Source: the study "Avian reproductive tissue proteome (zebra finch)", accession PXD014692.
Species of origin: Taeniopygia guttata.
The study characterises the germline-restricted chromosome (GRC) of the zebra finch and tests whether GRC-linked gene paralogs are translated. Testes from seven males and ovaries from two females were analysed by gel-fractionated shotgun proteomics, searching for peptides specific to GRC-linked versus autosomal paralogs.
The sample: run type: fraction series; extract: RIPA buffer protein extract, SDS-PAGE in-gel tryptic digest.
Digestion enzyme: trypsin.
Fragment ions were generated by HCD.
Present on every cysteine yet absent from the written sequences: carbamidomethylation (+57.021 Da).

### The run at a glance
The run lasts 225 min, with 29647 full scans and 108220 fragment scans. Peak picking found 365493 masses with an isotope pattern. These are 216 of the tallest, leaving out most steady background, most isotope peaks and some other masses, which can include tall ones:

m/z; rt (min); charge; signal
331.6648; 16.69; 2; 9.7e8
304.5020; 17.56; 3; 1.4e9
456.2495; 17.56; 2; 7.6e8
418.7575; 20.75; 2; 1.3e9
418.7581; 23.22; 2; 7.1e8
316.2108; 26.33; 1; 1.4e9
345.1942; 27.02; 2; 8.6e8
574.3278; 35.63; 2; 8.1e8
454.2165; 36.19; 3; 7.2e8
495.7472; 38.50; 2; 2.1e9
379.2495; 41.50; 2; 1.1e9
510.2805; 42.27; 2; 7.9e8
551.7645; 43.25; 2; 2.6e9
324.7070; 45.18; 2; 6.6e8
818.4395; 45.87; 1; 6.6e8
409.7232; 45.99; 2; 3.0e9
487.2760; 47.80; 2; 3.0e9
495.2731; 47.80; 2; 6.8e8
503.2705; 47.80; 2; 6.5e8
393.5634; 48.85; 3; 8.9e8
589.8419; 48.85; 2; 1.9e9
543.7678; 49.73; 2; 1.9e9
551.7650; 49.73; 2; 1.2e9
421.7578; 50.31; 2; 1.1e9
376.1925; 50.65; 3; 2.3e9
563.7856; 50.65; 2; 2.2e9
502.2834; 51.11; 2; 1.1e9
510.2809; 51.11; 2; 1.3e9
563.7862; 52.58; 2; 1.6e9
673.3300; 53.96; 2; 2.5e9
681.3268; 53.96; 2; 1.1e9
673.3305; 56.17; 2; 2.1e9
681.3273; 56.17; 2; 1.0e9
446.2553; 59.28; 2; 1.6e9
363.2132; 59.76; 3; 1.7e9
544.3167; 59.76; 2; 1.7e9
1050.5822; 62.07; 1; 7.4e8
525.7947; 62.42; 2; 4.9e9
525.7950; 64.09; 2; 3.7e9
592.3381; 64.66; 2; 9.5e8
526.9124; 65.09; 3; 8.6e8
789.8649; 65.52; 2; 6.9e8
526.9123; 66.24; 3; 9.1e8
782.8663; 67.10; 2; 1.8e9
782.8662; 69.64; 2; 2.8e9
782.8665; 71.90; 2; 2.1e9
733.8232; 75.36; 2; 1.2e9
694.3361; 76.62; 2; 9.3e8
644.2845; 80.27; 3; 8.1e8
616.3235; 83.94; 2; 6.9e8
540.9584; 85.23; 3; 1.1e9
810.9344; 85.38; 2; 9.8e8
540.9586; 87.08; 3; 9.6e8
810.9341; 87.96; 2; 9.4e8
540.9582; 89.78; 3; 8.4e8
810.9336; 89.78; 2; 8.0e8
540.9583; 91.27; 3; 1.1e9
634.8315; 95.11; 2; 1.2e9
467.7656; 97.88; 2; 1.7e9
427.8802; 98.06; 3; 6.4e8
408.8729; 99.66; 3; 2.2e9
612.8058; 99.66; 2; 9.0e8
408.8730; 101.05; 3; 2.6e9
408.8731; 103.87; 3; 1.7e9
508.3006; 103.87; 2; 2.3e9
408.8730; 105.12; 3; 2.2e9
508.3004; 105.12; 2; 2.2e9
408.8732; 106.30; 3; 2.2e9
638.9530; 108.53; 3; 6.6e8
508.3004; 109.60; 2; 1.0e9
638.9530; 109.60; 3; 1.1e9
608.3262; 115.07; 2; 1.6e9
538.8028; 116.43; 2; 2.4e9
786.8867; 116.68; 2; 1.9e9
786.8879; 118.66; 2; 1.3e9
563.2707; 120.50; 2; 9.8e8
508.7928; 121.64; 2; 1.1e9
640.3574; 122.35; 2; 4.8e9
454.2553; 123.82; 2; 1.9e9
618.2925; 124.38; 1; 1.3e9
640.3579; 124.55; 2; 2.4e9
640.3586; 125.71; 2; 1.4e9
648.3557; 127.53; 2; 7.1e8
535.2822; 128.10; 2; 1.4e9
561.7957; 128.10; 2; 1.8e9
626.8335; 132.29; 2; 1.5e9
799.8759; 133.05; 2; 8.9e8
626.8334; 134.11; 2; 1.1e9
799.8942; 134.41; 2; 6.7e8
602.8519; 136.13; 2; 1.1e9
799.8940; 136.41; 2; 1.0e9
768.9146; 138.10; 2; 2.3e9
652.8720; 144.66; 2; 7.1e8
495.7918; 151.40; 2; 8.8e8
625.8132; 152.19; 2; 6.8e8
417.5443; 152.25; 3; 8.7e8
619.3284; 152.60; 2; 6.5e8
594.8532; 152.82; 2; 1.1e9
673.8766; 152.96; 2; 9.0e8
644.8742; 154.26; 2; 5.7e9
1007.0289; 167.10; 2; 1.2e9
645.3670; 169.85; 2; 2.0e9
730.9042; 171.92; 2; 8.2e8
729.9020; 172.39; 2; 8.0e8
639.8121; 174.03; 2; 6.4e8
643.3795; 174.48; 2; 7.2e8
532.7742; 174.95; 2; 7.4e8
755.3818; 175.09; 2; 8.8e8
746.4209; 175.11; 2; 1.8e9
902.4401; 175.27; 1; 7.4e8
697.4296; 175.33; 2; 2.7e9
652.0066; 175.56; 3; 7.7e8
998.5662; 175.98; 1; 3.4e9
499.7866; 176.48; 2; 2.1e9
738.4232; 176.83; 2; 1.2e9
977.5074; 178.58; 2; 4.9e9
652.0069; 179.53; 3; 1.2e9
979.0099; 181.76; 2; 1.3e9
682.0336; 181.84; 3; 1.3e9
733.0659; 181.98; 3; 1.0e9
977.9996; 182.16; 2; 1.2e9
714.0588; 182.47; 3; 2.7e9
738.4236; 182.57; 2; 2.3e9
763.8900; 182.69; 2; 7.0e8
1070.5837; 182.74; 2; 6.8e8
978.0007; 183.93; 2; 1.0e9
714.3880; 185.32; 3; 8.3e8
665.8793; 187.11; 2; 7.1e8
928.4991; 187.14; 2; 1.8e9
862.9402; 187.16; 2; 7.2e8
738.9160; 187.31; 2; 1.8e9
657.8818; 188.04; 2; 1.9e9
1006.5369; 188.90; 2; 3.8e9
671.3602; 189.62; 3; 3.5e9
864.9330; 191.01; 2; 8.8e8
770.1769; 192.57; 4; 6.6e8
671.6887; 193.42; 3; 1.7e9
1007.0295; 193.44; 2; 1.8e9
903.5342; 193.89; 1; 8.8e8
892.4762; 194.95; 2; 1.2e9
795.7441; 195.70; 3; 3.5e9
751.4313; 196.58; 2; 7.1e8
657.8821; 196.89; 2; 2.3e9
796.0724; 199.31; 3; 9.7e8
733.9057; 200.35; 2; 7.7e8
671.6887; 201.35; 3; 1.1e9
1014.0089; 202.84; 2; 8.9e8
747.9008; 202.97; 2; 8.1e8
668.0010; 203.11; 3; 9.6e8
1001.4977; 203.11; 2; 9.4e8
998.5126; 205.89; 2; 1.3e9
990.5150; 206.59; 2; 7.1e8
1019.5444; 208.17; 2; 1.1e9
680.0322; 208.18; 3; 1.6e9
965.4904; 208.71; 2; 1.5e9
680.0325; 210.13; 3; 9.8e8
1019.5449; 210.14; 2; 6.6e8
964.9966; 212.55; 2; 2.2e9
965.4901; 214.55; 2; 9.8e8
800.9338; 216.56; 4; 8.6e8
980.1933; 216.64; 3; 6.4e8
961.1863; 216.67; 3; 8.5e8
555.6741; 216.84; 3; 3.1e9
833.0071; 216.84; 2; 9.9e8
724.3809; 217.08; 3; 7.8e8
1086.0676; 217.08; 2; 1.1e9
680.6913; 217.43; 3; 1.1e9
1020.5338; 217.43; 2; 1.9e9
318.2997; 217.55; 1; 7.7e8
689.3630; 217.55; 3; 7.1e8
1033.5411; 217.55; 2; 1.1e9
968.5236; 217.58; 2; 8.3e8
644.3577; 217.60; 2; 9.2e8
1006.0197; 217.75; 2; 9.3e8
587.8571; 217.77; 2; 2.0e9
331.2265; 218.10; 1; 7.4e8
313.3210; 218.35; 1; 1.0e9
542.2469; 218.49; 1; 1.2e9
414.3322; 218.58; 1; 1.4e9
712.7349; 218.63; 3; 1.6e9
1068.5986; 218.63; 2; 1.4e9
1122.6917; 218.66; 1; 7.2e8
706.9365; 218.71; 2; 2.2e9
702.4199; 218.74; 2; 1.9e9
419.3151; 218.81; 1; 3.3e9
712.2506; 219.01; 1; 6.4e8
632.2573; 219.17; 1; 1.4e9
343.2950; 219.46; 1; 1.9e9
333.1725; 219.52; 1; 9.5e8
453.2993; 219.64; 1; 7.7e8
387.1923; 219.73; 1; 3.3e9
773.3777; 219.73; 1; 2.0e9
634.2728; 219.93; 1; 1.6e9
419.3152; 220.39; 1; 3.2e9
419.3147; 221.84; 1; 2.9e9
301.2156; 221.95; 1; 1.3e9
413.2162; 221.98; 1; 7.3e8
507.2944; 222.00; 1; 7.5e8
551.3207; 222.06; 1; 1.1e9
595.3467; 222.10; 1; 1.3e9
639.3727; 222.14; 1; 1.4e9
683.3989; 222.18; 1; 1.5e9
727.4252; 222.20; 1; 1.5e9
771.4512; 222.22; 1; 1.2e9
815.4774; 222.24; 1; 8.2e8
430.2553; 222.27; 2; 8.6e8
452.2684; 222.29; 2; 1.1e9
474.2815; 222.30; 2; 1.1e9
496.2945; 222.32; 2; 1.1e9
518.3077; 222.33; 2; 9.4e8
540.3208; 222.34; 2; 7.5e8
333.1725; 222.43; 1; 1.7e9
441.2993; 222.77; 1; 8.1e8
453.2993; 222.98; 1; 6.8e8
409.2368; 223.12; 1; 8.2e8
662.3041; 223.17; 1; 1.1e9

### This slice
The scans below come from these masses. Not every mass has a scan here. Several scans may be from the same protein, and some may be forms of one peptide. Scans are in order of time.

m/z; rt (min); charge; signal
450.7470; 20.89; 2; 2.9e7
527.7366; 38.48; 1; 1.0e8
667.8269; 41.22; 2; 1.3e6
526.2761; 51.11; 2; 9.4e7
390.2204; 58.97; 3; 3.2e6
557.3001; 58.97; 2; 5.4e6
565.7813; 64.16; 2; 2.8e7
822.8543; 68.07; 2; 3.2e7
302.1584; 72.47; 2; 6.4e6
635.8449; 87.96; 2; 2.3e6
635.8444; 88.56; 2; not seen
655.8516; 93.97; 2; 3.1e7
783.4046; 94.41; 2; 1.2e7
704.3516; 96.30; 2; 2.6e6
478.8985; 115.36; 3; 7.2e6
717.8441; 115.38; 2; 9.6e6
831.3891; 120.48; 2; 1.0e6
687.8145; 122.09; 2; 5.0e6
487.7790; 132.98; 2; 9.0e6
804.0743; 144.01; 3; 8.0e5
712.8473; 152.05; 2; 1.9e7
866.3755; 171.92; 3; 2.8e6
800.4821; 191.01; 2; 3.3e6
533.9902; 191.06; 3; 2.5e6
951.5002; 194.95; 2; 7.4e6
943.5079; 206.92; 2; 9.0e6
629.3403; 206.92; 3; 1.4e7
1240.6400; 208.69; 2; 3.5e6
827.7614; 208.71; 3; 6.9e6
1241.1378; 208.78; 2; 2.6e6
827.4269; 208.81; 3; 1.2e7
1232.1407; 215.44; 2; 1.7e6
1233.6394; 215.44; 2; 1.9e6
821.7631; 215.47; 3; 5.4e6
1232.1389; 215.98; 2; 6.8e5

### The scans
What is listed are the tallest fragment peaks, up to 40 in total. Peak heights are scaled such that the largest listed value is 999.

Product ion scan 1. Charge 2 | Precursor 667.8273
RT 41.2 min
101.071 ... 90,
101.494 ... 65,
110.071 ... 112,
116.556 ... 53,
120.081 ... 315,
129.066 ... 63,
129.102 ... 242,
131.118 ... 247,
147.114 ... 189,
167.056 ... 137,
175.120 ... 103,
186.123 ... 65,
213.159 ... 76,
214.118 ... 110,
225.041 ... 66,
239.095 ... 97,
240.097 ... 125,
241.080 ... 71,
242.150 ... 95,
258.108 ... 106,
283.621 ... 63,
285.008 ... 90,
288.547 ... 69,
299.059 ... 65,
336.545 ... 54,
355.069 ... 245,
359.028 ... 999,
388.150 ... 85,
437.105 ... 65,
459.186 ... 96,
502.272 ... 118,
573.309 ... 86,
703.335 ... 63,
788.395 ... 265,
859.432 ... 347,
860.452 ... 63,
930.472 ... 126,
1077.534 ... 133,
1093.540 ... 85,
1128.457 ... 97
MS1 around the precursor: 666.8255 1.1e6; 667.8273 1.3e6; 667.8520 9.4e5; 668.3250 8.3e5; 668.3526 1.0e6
Interpretation: QEFAASQAAANAR, 99%
From: Mitochondrial import inner membrane translocase subunit TIM16-like (LOC100219950, A0A674HIQ2)
Fragment ions: 859.432 -> y9+, 120.081 -> F immonium, 788.395 -> y8+, 1077.534 -> y11+, 930.472 -> y10+, 240.097 -> b2-H2O+, 502.272 -> y5+, 214.118 -> internal AAA, 258.108 -> b2+, 175.120 -> y1+, 459.186 -> b4-NH3+, 101.071 -> a1+, 573.309 -> y6+, 388.150 -> b3-NH3+, 241.080 -> b2-NH3+

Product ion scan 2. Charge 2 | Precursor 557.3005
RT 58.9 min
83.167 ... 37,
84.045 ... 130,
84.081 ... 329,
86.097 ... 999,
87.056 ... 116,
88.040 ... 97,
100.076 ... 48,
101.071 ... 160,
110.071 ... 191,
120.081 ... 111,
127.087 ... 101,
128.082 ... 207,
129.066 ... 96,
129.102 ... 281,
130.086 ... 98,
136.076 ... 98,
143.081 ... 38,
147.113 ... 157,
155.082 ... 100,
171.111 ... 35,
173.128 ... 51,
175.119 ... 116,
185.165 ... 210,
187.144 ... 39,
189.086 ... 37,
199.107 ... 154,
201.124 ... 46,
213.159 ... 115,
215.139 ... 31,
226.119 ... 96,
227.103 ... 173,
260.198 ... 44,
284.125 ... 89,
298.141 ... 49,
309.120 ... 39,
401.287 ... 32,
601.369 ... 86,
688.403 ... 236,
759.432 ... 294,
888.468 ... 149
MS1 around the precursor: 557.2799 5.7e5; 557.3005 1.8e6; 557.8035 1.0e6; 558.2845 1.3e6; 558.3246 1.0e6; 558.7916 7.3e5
Interpretation: AGPEASAELLR, 99%
From: Aldo-keto reductase family 7 member A2 (AKR7A2, A0A674GYE8)
Fragment ions: 86.097 -> L/I immonium, 759.432 -> y7+, 688.403 -> y6+, 227.103 -> internal PE, 101.071 -> a2+, 199.107 -> internal PE-CO, 888.468 -> y8+, 84.045 -> E-H2O immonium, 175.119 -> y1+, 127.087 -> internal GP-CO, 155.082 -> internal GP, 226.119 -> b3+, 129.066 -> b2+, 284.125 -> internal GPE, 601.369 -> y5+, 298.141 -> internal PEA, 401.287 -> y3+

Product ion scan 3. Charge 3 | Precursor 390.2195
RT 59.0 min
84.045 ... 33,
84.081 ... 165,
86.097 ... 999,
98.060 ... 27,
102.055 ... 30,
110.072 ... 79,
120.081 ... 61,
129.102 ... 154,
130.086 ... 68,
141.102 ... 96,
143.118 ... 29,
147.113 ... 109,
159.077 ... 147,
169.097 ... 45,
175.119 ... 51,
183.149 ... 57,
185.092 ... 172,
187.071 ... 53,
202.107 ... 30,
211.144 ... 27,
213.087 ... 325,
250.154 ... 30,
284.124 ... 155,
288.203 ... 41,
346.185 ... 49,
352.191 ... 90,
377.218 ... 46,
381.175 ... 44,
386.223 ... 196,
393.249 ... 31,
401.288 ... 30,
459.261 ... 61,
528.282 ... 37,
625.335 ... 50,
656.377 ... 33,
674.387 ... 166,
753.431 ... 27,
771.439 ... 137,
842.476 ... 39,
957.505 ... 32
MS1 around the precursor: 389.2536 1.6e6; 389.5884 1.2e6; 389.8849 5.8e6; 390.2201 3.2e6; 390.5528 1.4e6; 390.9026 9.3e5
Interpretation: ASPAAPEGSLLR, 85%
From: DUF4585 domain-containing protein (PROB1, A0A674H153)
Fragment ions: 86.097 -> L/I immonium, 386.223 -> y7++, 185.092 -> internal SP, 674.387 -> y6+, 284.124 -> internal PEG, 159.077 -> b2+, 771.439 -> y7+, 141.102 -> internal PA-CO, 187.071 -> internal EG, 175.119 -> y1+, 377.218 -> y7-H2O++, 169.097 -> internal PA, 288.203 -> y2+, 842.476 -> y8+, 656.377 -> y6-H2O+, 84.045 -> E-H2O immonium, 401.288 -> y3+, 102.055 -> E immonium, 753.431 -> y7-H2O+

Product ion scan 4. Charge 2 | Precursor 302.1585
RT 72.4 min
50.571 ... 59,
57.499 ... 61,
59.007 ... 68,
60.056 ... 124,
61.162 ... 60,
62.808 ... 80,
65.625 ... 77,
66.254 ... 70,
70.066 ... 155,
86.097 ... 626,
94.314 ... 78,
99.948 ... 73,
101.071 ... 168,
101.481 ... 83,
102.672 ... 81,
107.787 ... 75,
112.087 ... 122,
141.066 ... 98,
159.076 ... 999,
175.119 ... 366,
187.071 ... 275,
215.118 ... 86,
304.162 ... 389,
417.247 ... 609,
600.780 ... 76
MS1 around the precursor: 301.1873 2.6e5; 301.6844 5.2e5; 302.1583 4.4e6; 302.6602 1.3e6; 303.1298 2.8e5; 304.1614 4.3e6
Interpretation: ADAAAGK, 55%
From: CLK4 associating serine/arginine rich protein (CLASRP, A0A674H4F2), if the peptide is right
Fragment ions: 159.076 -> a2+, 417.247 -> y5+, 187.071 -> b2+

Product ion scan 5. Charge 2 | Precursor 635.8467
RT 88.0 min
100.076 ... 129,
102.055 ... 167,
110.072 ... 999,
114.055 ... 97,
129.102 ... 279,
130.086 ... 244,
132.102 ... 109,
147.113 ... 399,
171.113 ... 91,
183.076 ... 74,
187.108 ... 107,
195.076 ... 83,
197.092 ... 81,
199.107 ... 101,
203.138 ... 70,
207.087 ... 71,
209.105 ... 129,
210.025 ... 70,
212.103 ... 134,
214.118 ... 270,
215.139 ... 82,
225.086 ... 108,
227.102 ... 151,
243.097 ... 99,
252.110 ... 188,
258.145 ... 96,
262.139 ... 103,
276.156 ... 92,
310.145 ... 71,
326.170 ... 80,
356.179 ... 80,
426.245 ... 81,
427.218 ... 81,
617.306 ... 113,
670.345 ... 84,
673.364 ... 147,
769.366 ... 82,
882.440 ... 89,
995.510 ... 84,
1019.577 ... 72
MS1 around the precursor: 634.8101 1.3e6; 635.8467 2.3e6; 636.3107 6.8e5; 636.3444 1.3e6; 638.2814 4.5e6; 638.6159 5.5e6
Interpretation: HNFEGIALIEK, 99%
From: Aldo-keto reductase family 7 member A2 (AKR7A2, A0A674GYE8)
Fragment ions: 110.072 -> H immonium, 147.113 -> y1+, 129.102 -> y1-H2O+, 130.086 -> y1-NH3+, 252.110 -> b2+, 102.055 -> E immonium, 258.145 -> y2-H2O+, 276.156 -> y2+, 882.440 -> b8+, 769.366 -> b7+, 1019.577 -> y9+

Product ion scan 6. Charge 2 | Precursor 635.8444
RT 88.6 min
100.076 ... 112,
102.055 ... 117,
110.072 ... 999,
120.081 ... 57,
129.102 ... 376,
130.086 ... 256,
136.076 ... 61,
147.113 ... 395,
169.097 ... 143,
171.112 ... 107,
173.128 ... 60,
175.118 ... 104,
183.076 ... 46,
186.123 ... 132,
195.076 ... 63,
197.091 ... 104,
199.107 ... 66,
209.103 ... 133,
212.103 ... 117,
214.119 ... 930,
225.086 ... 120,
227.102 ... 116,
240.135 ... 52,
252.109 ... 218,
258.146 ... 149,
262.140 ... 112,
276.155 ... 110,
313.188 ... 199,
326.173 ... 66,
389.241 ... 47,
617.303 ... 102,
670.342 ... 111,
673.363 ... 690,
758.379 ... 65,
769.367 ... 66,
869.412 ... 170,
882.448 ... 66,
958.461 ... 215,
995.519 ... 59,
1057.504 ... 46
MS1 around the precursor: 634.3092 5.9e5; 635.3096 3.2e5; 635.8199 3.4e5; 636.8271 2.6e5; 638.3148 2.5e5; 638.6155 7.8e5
The same precursor as scan 5. Shared peaks include scan 5's b2+, b7+, b8+, y1+ and y2+.
Interpretation: HNFEGIALIEK, 99%
From: Aldo-keto reductase family 7 member A2 (AKR7A2, A0A674GYE8)
Fragment ions: 110.072 -> H immonium, 147.113 -> y1+, 129.102 -> y1-H2O+, 130.086 -> y1-NH3+, 252.109 -> b2+, 258.146 -> y2-H2O+, 102.055 -> E immonium, 276.155 -> y2+, 769.367 -> b7+, 882.448 -> b8+, 995.519 -> b9+, 120.081 -> F immonium, 389.241 -> y3+

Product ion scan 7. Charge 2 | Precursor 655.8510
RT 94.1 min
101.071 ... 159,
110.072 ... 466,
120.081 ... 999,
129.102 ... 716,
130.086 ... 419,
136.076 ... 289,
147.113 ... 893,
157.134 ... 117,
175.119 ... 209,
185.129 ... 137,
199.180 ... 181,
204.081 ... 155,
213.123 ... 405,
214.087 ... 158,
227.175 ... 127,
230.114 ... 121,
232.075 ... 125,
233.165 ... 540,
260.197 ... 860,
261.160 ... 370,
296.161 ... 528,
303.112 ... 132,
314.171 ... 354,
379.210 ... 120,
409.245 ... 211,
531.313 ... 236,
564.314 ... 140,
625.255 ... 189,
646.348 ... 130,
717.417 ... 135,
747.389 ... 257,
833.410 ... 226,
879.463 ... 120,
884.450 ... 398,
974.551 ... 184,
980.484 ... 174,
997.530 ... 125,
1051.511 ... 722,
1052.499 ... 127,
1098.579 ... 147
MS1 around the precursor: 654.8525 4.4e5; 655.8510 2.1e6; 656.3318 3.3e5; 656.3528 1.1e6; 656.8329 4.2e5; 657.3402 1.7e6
Interpretation: [+42.0106]-AVTLHTDVGDIK, 99%
From: Peptidyl-prolyl cis-trans isomerase (PPIL3, H0ZJF1)
Fragment ions: 147.113 -> y1+, 260.197 -> y2+, 1051.511 -> b10+, 129.102 -> y1-H2O+, 296.161 -> b3-H2O+, 110.072 -> H immonium, 130.086 -> y1-NH3+, 213.123 -> b2+, 884.450 -> y8+, 314.171 -> b3+, 747.389 -> y7+, 531.313 -> y5+, 409.245 -> b4-H2O+, 1098.579 -> y10+, 564.314 -> b5+, 185.129 -> a2+, 997.530 -> y9+, 879.463 -> b8+

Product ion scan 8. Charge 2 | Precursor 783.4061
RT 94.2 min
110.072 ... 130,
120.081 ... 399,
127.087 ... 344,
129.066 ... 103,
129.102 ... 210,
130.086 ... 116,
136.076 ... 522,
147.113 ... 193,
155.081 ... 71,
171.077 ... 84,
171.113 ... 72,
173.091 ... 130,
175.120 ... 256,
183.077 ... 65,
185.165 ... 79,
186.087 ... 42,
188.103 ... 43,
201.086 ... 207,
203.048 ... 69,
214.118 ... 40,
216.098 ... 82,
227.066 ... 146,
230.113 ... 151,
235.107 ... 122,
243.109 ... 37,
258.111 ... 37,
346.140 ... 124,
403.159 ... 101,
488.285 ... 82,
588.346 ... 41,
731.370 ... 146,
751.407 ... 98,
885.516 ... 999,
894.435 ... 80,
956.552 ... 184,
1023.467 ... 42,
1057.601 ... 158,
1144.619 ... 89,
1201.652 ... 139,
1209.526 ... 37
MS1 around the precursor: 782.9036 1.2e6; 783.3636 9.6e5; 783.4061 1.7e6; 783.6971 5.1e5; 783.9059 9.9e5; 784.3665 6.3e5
Interpretation: EAYGSTAPSLASAALR with an M+1 precursor, 99%
From: Aldo-keto reductase family 7 member A2 (AKR7A2, A0A674GYE8)
Fragment ions: 885.516 -> y9+, 136.076 -> Y immonium, 175.120 -> y1+, 201.086 -> b2+, 956.552 -> y10+, 1057.601 -> y11+, 230.113 -> internal ASA, 1201.652 -> y13+, 173.091 -> a2+, 346.140 -> b3-H2O+, 235.107 -> internal AY, 403.159 -> b4-H2O+, 1144.619 -> y12+, 183.077 -> b2-H2O+, 588.346 -> y6+

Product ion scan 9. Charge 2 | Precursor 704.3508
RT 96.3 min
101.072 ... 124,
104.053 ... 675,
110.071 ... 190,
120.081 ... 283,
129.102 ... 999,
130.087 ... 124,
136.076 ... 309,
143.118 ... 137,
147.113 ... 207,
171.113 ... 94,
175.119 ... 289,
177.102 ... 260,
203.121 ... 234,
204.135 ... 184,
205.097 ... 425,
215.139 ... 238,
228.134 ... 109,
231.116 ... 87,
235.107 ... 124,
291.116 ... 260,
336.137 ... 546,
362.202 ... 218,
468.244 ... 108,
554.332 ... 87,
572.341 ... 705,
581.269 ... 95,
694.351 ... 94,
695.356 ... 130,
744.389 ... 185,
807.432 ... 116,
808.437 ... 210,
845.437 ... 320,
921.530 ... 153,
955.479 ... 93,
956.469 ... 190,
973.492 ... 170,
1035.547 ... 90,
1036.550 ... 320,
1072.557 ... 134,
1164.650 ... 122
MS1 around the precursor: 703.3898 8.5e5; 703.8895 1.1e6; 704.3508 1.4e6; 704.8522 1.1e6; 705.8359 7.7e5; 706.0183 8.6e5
Interpretation: GFMVQTGDPLGTGK, 99%
From: Peptidyl-prolyl cis-trans isomerase (PPIL3, H0ZJF1)
Fragment ions: 129.102 -> y1-H2O+, 572.341 -> y6+, 104.053 -> M immonium, 336.137 -> b3+, 205.097 -> b2+, 845.437 -> y9+, 120.081 -> F immonium, 177.102 -> a2+, 203.121 -> internal MV-CO, 362.202 -> y4+, 147.113 -> y1+, 956.469 -> y10-NH3+, 744.389 -> y8+, 204.135 -> y2+, 973.492 -> y10+, 143.118 -> internal LG-CO, 1072.557 -> y11+, 101.072 -> Q immonium, 130.087 -> y1-NH3+, 228.134 -> internal VQ, 171.113 -> internal LG, 955.479 -> y10-H2O+, 554.332 -> y6-H2O+, 231.116 -> internal MV

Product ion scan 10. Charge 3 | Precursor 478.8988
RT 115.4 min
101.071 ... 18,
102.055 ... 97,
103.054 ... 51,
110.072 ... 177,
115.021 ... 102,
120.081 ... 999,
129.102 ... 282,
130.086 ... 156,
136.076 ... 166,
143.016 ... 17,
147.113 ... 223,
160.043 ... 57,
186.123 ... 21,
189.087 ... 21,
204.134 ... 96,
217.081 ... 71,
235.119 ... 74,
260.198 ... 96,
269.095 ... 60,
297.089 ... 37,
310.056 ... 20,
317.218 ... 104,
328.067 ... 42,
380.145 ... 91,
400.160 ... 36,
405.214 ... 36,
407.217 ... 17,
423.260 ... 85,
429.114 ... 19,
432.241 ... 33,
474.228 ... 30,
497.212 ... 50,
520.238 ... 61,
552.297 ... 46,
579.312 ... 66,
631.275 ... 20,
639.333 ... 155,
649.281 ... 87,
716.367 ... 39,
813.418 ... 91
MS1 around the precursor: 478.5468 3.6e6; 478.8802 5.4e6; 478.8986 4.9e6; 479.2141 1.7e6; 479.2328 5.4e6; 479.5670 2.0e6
Interpretation: KFEDEFSEYLK, 99%
From: Peptidyl-prolyl cis-trans isomerase (PPIL3, H0ZJF1)
Fragment ions: 120.081 -> F immonium, 129.102 -> y1-H2O+, 147.113 -> y1+, 136.076 -> Y immonium, 130.086 -> y1-NH3+, 639.333 -> y5+, 102.055 -> E immonium, 260.198 -> y2+, 380.145 -> internal SEY, 649.281 -> b5+, 423.260 -> y3+, 217.081 -> internal SE, 520.238 -> b4+, 552.297 -> y4+, 405.214 -> b3+, 189.087 -> internal SE-CO, 631.275 -> b5-H2O+

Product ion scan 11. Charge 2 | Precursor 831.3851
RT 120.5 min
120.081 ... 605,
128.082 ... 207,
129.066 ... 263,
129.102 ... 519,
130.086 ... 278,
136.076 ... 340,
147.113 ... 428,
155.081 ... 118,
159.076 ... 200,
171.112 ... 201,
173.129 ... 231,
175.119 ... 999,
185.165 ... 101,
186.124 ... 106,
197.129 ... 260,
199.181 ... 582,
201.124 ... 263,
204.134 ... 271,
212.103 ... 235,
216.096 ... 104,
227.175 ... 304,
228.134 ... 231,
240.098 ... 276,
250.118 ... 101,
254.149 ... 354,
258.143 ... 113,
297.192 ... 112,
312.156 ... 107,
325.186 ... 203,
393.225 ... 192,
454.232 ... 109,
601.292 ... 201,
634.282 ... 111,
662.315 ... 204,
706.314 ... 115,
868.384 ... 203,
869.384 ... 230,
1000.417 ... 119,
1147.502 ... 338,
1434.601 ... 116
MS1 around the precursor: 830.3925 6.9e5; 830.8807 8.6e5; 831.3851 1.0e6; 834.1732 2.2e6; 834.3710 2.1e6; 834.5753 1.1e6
Interpretation: LIDTGFM[+15.9949]YAGGESER, 35%
Fragment ions: 175.119 -> y1+, 120.081 -> F immonium, 199.181 -> a2+, 136.076 -> Y immonium, 227.175 -> b2+, 868.384 -> y8+, 634.282 -> y6+

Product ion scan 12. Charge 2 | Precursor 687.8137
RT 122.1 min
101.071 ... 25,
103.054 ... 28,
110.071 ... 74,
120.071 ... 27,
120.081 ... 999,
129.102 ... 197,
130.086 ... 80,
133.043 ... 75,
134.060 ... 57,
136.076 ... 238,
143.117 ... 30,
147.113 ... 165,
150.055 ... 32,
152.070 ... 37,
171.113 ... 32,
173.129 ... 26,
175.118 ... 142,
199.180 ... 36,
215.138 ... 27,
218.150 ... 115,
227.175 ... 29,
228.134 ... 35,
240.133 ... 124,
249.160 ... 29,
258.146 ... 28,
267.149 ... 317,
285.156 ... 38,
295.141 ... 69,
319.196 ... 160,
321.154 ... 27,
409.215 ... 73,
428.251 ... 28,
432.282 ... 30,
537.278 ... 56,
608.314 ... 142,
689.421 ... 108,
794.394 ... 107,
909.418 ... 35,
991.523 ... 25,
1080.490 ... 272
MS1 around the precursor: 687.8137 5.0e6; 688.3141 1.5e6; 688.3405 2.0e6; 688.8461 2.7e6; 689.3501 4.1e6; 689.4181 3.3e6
Interpretation: FFGNDWAQAYR, 99%
From: Aldo-keto reductase family 7 member A2 (AKR7A2, A0A674GYE8)
Fragment ions: 120.081 -> F immonium, 267.149 -> a2+, 1080.490 -> y9+, 136.076 -> Y immonium, 608.314 -> y5+, 175.118 -> y1+, 794.394 -> y6+, 409.215 -> y3+, 295.141 -> b2+, 537.278 -> y4+, 909.418 -> y7+, 321.154 -> y2-NH3+, 101.071 -> Q immonium

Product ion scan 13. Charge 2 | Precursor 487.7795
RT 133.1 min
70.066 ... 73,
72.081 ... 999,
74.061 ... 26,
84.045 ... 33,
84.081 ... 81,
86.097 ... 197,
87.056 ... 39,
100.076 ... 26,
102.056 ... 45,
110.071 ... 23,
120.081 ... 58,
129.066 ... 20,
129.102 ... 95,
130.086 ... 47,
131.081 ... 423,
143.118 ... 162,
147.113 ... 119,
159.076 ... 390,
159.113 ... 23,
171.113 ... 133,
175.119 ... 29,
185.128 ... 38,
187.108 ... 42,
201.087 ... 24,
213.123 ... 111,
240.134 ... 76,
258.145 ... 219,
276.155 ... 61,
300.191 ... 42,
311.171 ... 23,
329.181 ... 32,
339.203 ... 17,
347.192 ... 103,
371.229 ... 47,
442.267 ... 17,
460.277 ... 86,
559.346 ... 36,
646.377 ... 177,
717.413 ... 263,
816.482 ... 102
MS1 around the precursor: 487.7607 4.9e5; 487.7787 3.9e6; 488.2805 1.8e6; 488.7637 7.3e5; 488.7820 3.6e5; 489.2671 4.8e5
Interpretation: AVSIEKAEK, 99%
From: KIAA1217 (KIAA1217, A0A674HLB7)
Fragment ions: 72.081 -> V immonium, 717.413 -> y6+, 258.145 -> b3+, 86.097 -> L/I immonium, 143.118 -> a2+, 171.113 -> b2+, 147.113 -> y1+, 347.192 -> y3+, 129.102 -> y1-H2O+, 84.081 -> K-NH3 immonium, 240.134 -> b3-H2O+, 276.155 -> y2+, 371.229 -> b4+, 130.086 -> y1-NH3+, 102.056 -> E immonium, 187.108 -> internal VS, 300.191 -> internal VSI, 84.045 -> E-H2O immonium, 329.181 -> y3-H2O+, 201.087 -> internal AE, 159.113 -> internal VS-CO, 442.267 -> internal IEKA

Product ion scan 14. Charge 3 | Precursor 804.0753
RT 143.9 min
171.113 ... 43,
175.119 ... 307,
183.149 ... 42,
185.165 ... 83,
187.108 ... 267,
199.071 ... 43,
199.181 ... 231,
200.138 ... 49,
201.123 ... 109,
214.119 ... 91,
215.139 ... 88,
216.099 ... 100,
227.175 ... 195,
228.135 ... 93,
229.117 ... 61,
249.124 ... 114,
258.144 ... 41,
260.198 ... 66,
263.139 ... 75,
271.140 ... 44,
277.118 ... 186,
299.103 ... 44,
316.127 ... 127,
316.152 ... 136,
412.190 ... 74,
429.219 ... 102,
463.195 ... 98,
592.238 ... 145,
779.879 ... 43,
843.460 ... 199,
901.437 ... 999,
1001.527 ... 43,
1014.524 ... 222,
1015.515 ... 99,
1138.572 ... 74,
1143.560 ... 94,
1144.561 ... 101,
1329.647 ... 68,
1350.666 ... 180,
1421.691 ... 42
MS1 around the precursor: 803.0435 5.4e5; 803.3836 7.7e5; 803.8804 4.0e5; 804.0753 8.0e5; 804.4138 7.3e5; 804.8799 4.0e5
Interpretation: SVELFYLHAPDHGTPVEETLR, 90%
From: Aldo-keto reductase family 7 member A2 (AKR7A2, A0A674GYE8)
Fragment ions: 175.119 -> y1+, 187.108 -> b2+, 843.460 -> y7+, 1350.666 -> y12+, 316.152 -> b3+, 1138.572 -> y10+, 779.879 -> y14++, 1001.527 -> y9+, 1421.691 -> y13+
Looks chimeric with: FEWELPTEEAAQR (2+), giving 277.118 -> b2+, 463.195 -> b3+, 592.238 -> b4+, 901.437 -> y8+, 1014.524 -> y9+, 1143.560 -> y10+, 1329.647 -> y11+

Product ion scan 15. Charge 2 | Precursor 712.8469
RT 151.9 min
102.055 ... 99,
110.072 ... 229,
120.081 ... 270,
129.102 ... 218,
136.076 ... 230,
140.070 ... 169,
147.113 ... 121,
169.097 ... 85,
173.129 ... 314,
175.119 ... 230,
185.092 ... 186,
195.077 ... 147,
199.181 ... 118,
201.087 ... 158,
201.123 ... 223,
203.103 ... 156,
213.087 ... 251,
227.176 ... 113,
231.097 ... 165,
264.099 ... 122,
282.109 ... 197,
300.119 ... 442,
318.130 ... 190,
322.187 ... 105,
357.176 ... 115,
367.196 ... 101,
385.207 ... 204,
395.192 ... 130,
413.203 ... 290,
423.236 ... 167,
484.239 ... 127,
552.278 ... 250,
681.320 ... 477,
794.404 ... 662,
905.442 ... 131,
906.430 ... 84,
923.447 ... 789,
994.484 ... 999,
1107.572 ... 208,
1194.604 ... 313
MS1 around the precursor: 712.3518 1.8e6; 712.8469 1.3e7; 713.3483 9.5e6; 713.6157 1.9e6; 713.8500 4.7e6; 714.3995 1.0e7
Interpretation: ETSLAEIEETFR, 99%
From: V-ATPase 14 kDa subunit (B5G4A4)
Fragment ions: 994.484 -> y8+, 923.447 -> y7+, 794.404 -> y6+, 681.320 -> y5+, 300.119 -> b3-H2O+, 173.129 -> internal SL-CO, 1194.604 -> y10+, 413.203 -> b4-H2O+, 120.081 -> F immonium, 213.087 -> b2-H2O+, 552.278 -> y4+, 175.119 -> y1+, 201.123 -> internal SL, 1107.572 -> y9+, 318.130 -> b3+, 423.236 -> y3+, 231.097 -> b2+, 201.087 -> internal AE, 203.103 -> a2+, 905.442 -> y7-H2O+, 484.239 -> b5-H2O+, 322.187 -> y2+, 102.055 -> a1+

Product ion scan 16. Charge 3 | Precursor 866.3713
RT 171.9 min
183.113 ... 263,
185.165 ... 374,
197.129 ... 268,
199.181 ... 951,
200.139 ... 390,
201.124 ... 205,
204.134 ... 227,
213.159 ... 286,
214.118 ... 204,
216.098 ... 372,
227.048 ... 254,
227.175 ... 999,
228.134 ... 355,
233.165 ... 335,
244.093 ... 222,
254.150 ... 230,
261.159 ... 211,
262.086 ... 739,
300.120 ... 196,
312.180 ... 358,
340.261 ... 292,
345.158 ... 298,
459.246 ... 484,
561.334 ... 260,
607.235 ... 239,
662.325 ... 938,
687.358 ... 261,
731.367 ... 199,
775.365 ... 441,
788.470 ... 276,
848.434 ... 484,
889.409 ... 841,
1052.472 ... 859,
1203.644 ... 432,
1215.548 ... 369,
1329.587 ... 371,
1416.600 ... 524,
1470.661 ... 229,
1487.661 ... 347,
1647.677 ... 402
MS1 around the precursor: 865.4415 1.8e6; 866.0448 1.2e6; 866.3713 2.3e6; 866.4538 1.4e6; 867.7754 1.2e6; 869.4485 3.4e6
Interpretation: TCEN[+0.9840]FLALCASNYYNGCVFHR, 80% / TCENFLALCASNYYNGCVFHR with an M+1 precursor, 10%
From: Peptidyl-prolyl cis-trans isomerase (PPIL3, H0ZJF1)
Fragment ions, assuming the first: 1052.472 -> y8+, 889.409 -> y7+, 262.086 -> b2+, 1416.600 -> y11+, 459.246 -> y3+, 775.365 -> y6+, 1647.677 -> y13+, 1329.587 -> y10+, 1215.548 -> y9+, 312.180 -> y2+, 1487.661 -> y12+, 345.158 -> internal ALC

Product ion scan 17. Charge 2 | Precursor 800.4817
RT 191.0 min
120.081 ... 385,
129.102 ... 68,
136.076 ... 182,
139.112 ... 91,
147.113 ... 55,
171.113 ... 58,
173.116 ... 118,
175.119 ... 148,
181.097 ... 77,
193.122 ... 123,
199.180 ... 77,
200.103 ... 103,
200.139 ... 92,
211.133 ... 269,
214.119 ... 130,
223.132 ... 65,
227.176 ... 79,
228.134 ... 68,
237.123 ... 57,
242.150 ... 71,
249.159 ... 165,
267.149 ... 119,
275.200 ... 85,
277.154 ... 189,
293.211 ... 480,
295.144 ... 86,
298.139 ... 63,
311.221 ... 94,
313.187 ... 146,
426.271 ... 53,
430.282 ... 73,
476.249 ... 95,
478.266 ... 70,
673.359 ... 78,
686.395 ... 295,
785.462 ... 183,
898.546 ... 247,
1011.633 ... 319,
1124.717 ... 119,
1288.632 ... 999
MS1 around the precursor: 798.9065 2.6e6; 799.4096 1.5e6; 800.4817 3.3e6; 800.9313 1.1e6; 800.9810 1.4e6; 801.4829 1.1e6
Interpretation: YLAQIILVGAQVVGR, 99%
From: Mitochondrial import inner membrane translocase subunit TIM16-like (LOC100219950, A0A674HIQ2)
Fragment ions: 1011.633 -> y10+, 686.395 -> y7+, 898.546 -> y9+, 277.154 -> b2+, 785.462 -> y8+, 136.076 -> Y immonium, 249.159 -> a2+, 175.119 -> y1+, 313.187 -> internal LAQ, 1124.717 -> y11+, 476.249 -> b4+, 430.282 -> y4+, 228.134 -> internal VGA, 426.271 -> internal LAQI

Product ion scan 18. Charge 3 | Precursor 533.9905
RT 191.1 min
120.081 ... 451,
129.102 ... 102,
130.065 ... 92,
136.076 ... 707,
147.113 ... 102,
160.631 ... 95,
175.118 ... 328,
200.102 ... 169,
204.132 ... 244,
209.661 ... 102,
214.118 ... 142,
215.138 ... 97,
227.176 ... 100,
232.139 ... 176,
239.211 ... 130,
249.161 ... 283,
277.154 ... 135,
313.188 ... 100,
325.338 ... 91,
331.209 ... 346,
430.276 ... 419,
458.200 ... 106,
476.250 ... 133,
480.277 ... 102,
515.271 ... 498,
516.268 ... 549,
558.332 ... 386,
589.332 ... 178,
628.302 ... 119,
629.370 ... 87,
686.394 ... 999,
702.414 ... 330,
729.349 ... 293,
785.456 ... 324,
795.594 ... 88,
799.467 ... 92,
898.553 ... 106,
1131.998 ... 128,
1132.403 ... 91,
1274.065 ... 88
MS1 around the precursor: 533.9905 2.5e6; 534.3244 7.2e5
The same neutral mass as scan 17, in a different charge state and at about the same time. Shared peaks include that scan's b2+, b4+, y1+, y4+, y7+, y8+ and y9+.
Interpretation: YLAQIILVGAQVVGR, 99%
From: Mitochondrial import inner membrane translocase subunit TIM16-like (LOC100219950, A0A674HIQ2)
Fragment ions: 686.394 -> y7+, 136.076 -> Y immonium, 430.276 -> y4+, 558.332 -> y5+, 331.209 -> y3+, 702.414 -> b6+, 175.118 -> y1+, 785.456 -> y8+, 249.161 -> a2+, 589.332 -> b5+, 232.139 -> y2+, 200.102 -> internal AQ, 277.154 -> b2+, 476.250 -> b4+, 898.553 -> y9+, 227.176 -> internal II, 313.188 -> internal LAQ, 629.370 -> y6+

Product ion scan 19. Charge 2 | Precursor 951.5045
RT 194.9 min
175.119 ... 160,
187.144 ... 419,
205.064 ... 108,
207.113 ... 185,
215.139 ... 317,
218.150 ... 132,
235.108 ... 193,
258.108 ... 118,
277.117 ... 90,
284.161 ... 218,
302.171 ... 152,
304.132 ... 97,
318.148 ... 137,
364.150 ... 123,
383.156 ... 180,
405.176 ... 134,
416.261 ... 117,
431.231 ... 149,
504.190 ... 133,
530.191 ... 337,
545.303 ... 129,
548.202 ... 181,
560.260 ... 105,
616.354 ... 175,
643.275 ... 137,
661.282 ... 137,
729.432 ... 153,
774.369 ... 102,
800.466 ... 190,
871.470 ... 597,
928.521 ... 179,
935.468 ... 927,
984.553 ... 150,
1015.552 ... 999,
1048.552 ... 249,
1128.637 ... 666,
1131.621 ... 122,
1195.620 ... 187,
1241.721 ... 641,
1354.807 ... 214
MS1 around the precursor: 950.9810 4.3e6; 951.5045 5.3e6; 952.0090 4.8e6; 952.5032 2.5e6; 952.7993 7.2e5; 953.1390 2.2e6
Interpretation: EDVGM[+15.9949]ILISQALAEQIR, 99%
From: V-ATPase 14 kDa subunit (B5G4A4)
Fragment ions: 1015.552 -> y9+, 1128.637 -> y10+, 1241.721 -> y11+, 530.191 -> b5-H2O+, 1354.807 -> y12+, 800.466 -> y7+, 548.202 -> b5+, 383.156 -> b4-H2O+, 928.521 -> y8+, 175.119 -> y1+, 729.432 -> y6+, 431.231 -> internal GM[+15.9949]IL, 661.282 -> b6+, 643.275 -> b6-H2O+, 318.148 -> internal GM[+15.9949]I, 545.303 -> y4+, 258.108 -> internal EQ, 416.261 -> y3+, 205.064 -> internal GM[+15.9949], 774.369 -> b7+, 304.132 -> internal VGM[+15.9949]

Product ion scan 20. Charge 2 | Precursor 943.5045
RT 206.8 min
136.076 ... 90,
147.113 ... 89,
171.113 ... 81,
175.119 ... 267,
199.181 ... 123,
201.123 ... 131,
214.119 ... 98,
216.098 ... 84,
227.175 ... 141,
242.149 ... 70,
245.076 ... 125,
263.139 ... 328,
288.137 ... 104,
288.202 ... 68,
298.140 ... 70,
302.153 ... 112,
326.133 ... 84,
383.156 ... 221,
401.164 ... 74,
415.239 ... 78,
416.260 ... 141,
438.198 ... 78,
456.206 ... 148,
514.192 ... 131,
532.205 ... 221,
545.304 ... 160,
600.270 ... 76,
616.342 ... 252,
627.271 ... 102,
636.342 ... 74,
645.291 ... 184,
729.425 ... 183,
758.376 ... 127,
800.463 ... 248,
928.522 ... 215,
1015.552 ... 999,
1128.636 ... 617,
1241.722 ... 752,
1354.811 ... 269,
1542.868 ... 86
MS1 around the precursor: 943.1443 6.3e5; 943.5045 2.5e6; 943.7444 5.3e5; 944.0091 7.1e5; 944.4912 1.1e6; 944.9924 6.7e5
Against scan 19, the neutral mass is about 16.00 Da lighter. The peaks in common include scan 19's y4+, y6+, y7+, y8+, y9+, y10+, y11+ and y12+. Moved by the same mass: that scan's b5+ to 532.205, b6+ to 645.291, b7+ to 758.376.
Interpretation: EDVGMILISQALAEQIR, 99%
From: V-ATPase 14 kDa subunit (B5G4A4)
Fragment ions: 1015.552 -> y9+, 1241.722 -> y11+, 1128.636 -> y10+, 1354.811 -> y12+, 175.119 -> y1+, 616.342 -> y5+, 800.463 -> y7+, 383.156 -> b4-H2O+, 532.205 -> b5+, 928.522 -> y8+, 645.291 -> b6+, 729.425 -> y6+, 545.304 -> y4+, 416.260 -> y3+, 227.175 -> internal IL, 514.192 -> b5-H2O+, 201.123 -> internal IS, 758.376 -> b7+, 245.076 -> b2+, 199.181 -> internal IL-CO, 302.153 -> internal GMI, 288.137 -> internal VGM, 1542.868 -> y14+, 326.133 -> b3-H2O+, 216.098 -> internal SQ, 415.239 -> internal GMIL, 401.164 -> b4+, 242.149 -> internal QI, 288.202 -> y2+

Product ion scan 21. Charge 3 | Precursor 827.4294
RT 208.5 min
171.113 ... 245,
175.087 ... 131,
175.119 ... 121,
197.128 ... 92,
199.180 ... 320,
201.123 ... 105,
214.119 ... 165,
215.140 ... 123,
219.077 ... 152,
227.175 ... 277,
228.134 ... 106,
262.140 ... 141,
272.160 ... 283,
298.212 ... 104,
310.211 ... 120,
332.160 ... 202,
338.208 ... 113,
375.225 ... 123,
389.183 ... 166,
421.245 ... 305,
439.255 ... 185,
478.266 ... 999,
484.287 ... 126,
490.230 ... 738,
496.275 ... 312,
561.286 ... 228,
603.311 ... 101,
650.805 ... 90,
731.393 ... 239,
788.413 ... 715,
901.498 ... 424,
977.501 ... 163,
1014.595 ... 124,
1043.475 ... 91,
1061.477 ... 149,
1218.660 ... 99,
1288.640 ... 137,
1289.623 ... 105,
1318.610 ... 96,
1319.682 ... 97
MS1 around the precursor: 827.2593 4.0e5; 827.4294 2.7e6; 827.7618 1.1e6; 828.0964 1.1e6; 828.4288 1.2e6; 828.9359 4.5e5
Interpretation: LIAVM[+15.9949]GDEDTVTGFLLGGIGELDK with an M+1 precursor, 99%
From: V-ATPase 14 kDa subunit (B5G4A4)
Fragment ions: 788.413 -> y8+, 901.498 -> y9+, 199.180 -> a2+, 227.175 -> b2+, 731.393 -> y7+, 561.286 -> y5+, 1061.477 -> b10+, 262.140 -> y2+, 1014.595 -> y10+, 375.225 -> y3+, 228.134 -> internal LGG, 298.212 -> b3+, 1218.660 -> y12+, 1318.610 -> b13+, 1043.475 -> b10-H2O+

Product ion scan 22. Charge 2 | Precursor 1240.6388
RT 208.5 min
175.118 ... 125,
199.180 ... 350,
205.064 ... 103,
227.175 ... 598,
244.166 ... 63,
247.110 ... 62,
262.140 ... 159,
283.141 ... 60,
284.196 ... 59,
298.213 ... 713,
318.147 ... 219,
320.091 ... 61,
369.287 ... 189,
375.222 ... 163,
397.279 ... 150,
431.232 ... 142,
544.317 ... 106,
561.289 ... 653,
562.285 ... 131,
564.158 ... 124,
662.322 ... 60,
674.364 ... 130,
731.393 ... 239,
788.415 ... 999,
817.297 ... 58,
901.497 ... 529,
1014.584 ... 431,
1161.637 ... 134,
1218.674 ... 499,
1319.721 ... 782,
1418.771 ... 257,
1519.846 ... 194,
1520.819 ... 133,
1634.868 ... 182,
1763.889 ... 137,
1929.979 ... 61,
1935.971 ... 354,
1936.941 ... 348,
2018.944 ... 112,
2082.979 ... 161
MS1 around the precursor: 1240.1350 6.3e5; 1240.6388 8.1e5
Interpretation: LIAVM[+15.9949]GDEDTVTGFLLGGIGELDK with an M+1 precursor, 99%
From: V-ATPase 14 kDa subunit (B5G4A4)
Fragment ions: 788.415 -> y8+, 1319.721 -> y13+, 298.213 -> b3+, 561.289 -> y5+, 227.175 -> b2+, 901.497 -> y9+, 1218.674 -> y12+, 1014.584 -> y10+, 1935.971 -> y19+, 199.180 -> a2+, 1418.771 -> y14+, 731.393 -> y7+, 318.147 -> internal AVM[+15.9949], 1519.846 -> y15+, 369.287 -> a4+, 1634.868 -> y16+, 375.222 -> y3+, 2082.979 -> y20+, 262.140 -> y2+, 397.279 -> b4+, 431.232 -> internal IAVM[+15.9949], 1763.889 -> y17+, 1161.637 -> y11+, 674.364 -> y6+, 544.317 -> b5+, 205.064 -> internal M[+15.9949]G, 247.110 -> internal VM[+15.9949], 320.091 -> internal M[+15.9949]GD, 284.196 -> internal IAV

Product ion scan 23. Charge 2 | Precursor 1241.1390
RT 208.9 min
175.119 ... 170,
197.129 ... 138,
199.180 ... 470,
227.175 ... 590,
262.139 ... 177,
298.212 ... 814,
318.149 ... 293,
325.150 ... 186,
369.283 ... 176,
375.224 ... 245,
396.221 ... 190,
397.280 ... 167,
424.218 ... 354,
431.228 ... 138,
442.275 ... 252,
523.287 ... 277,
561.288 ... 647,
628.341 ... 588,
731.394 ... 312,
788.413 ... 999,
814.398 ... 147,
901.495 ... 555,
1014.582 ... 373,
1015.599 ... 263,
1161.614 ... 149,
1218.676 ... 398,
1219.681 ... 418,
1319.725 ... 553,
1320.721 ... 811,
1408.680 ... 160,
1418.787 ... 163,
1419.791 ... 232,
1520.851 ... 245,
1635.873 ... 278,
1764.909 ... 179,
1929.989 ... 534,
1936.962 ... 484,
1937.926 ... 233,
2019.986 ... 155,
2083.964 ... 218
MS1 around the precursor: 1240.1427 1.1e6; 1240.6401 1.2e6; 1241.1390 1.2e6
Interpretation: LIAVM[+15.9949]GDEDTVTGFLLGGIGELDK with an M+2 precursor, 99%
From: V-ATPase 14 kDa subunit (B5G4A4)
Fragment ions: 788.413 -> y8+, 298.212 -> b3+, 1320.721 -> y13+ isotope, 561.288 -> y5+, 227.175 -> b2+, 901.495 -> y9+, 1319.725 -> y13+, 199.180 -> a2+, 1219.681 -> y12+ isotope, 1218.676 -> y12+, 1014.582 -> y10+, 731.394 -> y7+, 318.149 -> internal AVM[+15.9949], 375.224 -> y3+, 1419.791 -> y14+ isotope, 262.139 -> y2+, 369.283 -> a4+, 397.280 -> b4+, 1418.787 -> y14+

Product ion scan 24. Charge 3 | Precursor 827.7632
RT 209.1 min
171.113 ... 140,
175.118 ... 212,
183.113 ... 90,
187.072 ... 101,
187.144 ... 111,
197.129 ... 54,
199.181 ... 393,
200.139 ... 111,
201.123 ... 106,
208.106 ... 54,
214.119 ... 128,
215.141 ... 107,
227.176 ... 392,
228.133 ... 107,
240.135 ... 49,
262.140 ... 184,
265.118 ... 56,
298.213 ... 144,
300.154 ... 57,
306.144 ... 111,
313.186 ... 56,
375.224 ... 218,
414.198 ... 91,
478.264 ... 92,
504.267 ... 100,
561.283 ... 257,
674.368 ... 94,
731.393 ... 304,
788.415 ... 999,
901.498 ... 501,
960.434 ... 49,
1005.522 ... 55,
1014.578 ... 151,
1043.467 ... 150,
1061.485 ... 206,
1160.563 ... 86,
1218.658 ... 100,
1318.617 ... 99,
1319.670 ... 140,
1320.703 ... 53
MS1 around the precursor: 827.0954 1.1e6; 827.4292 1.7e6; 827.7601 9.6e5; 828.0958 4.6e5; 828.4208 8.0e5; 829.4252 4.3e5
Interpretation: LIAVM[+15.9949]GDEDTVTGFLLGGIGELDK with an M+2 precursor, 99%
From: V-ATPase 14 kDa subunit (B5G4A4)
Fragment ions: 788.415 -> y8+, 901.498 -> y9+, 199.181 -> a2+, 227.176 -> b2+, 731.393 -> y7+, 561.283 -> y5+, 375.224 -> y3+, 1061.485 -> b10+, 262.140 -> y2+, 1014.578 -> y10+, 1043.467 -> b10-H2O+, 298.213 -> b3+, 171.113 -> internal AV, 306.144 -> internal TGF, 228.133 -> internal LGG, 201.123 -> internal TV, 187.072 -> internal GE, 504.267 -> y4+, 1318.617 -> b13+, 674.368 -> y6+, 183.113 -> internal TV-H2O, 300.154 -> internal IGE, 960.434 -> b9+

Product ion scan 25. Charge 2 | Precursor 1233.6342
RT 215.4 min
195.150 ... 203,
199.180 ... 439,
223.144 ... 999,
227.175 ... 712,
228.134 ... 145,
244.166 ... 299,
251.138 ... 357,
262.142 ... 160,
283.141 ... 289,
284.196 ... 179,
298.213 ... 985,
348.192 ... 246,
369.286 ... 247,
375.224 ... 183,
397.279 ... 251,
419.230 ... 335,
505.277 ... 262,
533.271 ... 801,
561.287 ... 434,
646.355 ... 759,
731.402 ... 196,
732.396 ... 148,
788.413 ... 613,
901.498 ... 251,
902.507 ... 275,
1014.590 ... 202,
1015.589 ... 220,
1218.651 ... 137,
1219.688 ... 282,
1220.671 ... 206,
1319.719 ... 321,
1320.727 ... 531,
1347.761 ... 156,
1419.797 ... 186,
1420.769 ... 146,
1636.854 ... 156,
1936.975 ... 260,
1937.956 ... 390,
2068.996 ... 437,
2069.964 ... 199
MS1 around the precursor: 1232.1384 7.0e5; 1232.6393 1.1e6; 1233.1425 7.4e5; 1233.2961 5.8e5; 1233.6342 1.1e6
Interpretation: LIAVMGDEDTVTGFLLGGIGELDK with an M+3 precursor, 98%
From: V-ATPase 14 kDa subunit (B5G4A4)
Fragment ions: 298.213 -> b3+, 227.175 -> b2+, 788.413 -> y8+, 1320.727 -> y13+ isotope, 199.180 -> a2+, 561.287 -> y5+, 419.230 -> internal TGFL, 1319.719 -> y13+, 902.507 -> y9+ isotope, 901.498 -> y9+, 397.279 -> b4+, 369.286 -> a4+, 1015.589 -> y10+ isotope, 1014.590 -> y10+, 375.224 -> y3+, 284.196 -> internal IAV, 262.142 -> y2+, 228.134 -> internal LGG

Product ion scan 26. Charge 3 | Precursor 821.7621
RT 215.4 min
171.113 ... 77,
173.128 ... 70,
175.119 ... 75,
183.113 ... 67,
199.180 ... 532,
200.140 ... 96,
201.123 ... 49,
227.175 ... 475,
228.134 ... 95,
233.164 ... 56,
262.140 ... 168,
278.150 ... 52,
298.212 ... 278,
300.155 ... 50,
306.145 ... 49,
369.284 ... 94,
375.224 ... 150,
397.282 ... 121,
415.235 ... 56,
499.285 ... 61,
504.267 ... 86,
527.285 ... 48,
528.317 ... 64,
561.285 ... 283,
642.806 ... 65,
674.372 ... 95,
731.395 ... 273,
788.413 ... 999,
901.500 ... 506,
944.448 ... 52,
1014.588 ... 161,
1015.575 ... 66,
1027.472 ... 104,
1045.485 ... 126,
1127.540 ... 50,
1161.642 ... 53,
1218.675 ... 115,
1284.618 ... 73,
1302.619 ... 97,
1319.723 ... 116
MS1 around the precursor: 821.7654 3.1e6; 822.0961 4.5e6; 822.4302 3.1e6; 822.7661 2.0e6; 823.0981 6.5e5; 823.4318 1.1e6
Interpretation: LIAVMGDEDTVTGFLLGGIGELDK, 99%
From: V-ATPase 14 kDa subunit (B5G4A4)
Fragment ions: 788.413 -> y8+, 199.180 -> a2+, 901.500 -> y9+, 227.175 -> b2+, 561.285 -> y5+, 298.212 -> b3+, 731.395 -> y7+, 262.140 -> y2+, 1014.588 -> y10+, 375.224 -> y3+, 1045.485 -> b10+, 397.282 -> b4+, 1319.723 -> y13+, 1218.675 -> y12+, 1027.472 -> b10-H2O+, 1302.619 -> b13+, 674.372 -> y6+, 228.134 -> internal LGG, 369.284 -> a4+, 504.267 -> y4+, 171.113 -> internal AV, 1284.618 -> b13-H2O+, 173.128 -> internal TV-CO, 183.113 -> internal TV-H2O, 528.317 -> b5+, 499.285 -> y10-NH3++, 415.235 -> internal IAVM, 1161.642 -> y11+, 944.448 -> b9+, 300.155 -> internal IGE, 306.145 -> internal TGF, 201.123 -> internal TV

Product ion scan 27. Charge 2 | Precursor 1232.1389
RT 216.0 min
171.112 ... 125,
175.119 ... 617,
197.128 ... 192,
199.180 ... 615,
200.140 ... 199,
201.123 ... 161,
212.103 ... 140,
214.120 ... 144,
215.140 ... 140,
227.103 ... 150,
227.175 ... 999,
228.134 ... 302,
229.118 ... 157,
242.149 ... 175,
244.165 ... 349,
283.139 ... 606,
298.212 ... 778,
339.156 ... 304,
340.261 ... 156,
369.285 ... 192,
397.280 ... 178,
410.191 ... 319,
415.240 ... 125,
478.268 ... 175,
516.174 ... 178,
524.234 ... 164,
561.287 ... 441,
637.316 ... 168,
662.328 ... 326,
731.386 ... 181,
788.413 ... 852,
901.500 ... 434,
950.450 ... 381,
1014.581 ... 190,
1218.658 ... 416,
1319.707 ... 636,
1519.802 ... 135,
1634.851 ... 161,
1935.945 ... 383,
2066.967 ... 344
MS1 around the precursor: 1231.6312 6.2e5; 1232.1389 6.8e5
Same neutral mass as scan 26, in a different charge state. Shared peaks include scan 26's b4+, y5+, y7+, y8+, y9+, y10+, y12+ and y13+.
Interpretation: LIAVMGDEDTVTGFLLGGIGELDK, 99%
From: V-ATPase 14 kDa subunit (B5G4A4)
Fragment ions: 227.175 -> b2+, 788.413 -> y8+, 298.212 -> b3+, 1319.707 -> y13+, 199.180 -> a2+, 561.287 -> y5+, 901.500 -> y9+, 1218.658 -> y12+, 1935.945 -> y19+, 2066.967 -> y20+, 228.134 -> internal LGG, 369.285 -> a4+, 1014.581 -> y10+, 731.386 -> y7+, 397.280 -> b4+, 201.123 -> internal TV, 1634.851 -> y16+, 229.118 -> internal LD, 171.112 -> internal AV

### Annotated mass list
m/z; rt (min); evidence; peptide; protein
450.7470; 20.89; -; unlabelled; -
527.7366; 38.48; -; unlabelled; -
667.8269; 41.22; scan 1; QEFAASQAAANAR; Mitochondrial import inner membrane translocase subunit TIM16-like (A0A674HIQ2)
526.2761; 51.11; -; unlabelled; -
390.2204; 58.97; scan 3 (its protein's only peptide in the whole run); ASPAAPEGSLLR; PROB1 (rests on one peptide)
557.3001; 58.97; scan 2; AGPEASAELLR; AKR7A2
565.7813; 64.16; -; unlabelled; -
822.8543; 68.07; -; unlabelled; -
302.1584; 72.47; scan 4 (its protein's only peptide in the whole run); ADAAAGK (uncertain); CLASRP, if the peptide is right (rests on one peptide)
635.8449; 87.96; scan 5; HNFEGIALIEK; AKR7A2
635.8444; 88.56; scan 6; HNFEGIALIEK; AKR7A2
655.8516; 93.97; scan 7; [+42.0106]-AVTLHTDVGDIK; PPIL3
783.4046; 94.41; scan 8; EAYGSTAPSLASAALR with an M+1 precursor; AKR7A2
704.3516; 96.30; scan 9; GFMVQTGDPLGTGK; PPIL3
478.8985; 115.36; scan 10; KFEDEFSEYLK; PPIL3
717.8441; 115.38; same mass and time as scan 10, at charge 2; KFEDEFSEYLK; PPIL3
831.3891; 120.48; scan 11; LIDTGFM[+15.9949]YAGGESER (only a guess); -
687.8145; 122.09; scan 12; FFGNDWAQAYR; AKR7A2
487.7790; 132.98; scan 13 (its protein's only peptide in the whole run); AVSIEKAEK; KIAA1217 (A0A674HLB7) (rests on one peptide)
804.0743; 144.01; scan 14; SVELFYLHAPDHGTPVEETLR; AKR7A2
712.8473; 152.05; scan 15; ETSLAEIEETFR; V-ATPase 14 kDa subunit (B5G4A4)
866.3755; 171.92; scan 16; TCEN[+0.9840]FLALCASNYYNGCVFHR (uncertain); PPIL3
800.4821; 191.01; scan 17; YLAQIILVGAQVVGR; Mitochondrial import inner membrane translocase subunit TIM16-like (A0A674HIQ2)
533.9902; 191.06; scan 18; YLAQIILVGAQVVGR; Mitochondrial import inner membrane translocase subunit TIM16-like (A0A674HIQ2)
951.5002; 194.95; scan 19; EDVGM[+15.9949]ILISQALAEQIR; V-ATPase 14 kDa subunit (B5G4A4)
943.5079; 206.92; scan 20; EDVGMILISQALAEQIR; V-ATPase 14 kDa subunit (B5G4A4)
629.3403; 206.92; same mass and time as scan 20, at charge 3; EDVGMILISQALAEQIR; V-ATPase 14 kDa subunit (B5G4A4)
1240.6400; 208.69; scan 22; LIAVM[+15.9949]GDEDTVTGFLLGGIGELDK with an M+1 precursor; V-ATPase 14 kDa subunit (B5G4A4)
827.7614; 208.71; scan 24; LIAVM[+15.9949]GDEDTVTGFLLGGIGELDK with an M+2 precursor; V-ATPase 14 kDa subunit (B5G4A4)
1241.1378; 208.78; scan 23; LIAVM[+15.9949]GDEDTVTGFLLGGIGELDK with an M+2 precursor; V-ATPase 14 kDa subunit (B5G4A4)
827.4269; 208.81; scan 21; LIAVM[+15.9949]GDEDTVTGFLLGGIGELDK with an M+1 precursor; V-ATPase 14 kDa subunit (B5G4A4)
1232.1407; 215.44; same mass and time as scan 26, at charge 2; LIAVMGDEDTVTGFLLGGIGELDK; V-ATPase 14 kDa subunit (B5G4A4)
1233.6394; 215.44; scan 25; LIAVMGDEDTVTGFLLGGIGELDK with an M+3 precursor; V-ATPase 14 kDa subunit (B5G4A4)
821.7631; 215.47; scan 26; LIAVMGDEDTVTGFLLGGIGELDK; V-ATPase 14 kDa subunit (B5G4A4)
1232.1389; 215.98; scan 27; LIAVMGDEDTVTGFLLGGIGELDK; V-ATPase 14 kDa subunit (B5G4A4)

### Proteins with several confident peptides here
- Scans 1, 17 and 18: 2 peptides of Mitochondrial import inner membrane translocase subunit TIM16-like (LOC100219950, A0A674HIQ2). These scans cover residues 206-220 and 228-240 of its 328 residues.
- Scans 2, 5, 6, 8, 12 and 14: 5 peptides of Aldo-keto reductase family 7 member A2 (AKR7A2, A0A674GYE8). These scans cover residues 30-40, 110-130, 227-237, 244-254 and 258-273 of its 335 residues.
- Scans 7, 9, 10 and 16: 4 peptides of Peptidyl-prolyl cis-trans isomerase (PPIL3, H0ZJF1). These scans cover residues 2-13, 24-44, 48-61 and 70-80 of its 161 residues.
- Scans 15, 19, 20, 21, 22, 23, 24, 25, 26 and 27: 3 peptides of V-ATPase 14 kDa subunit (B5G4A4). These scans cover residues 7-30, 42-53 and 59-75 of its 227 residues.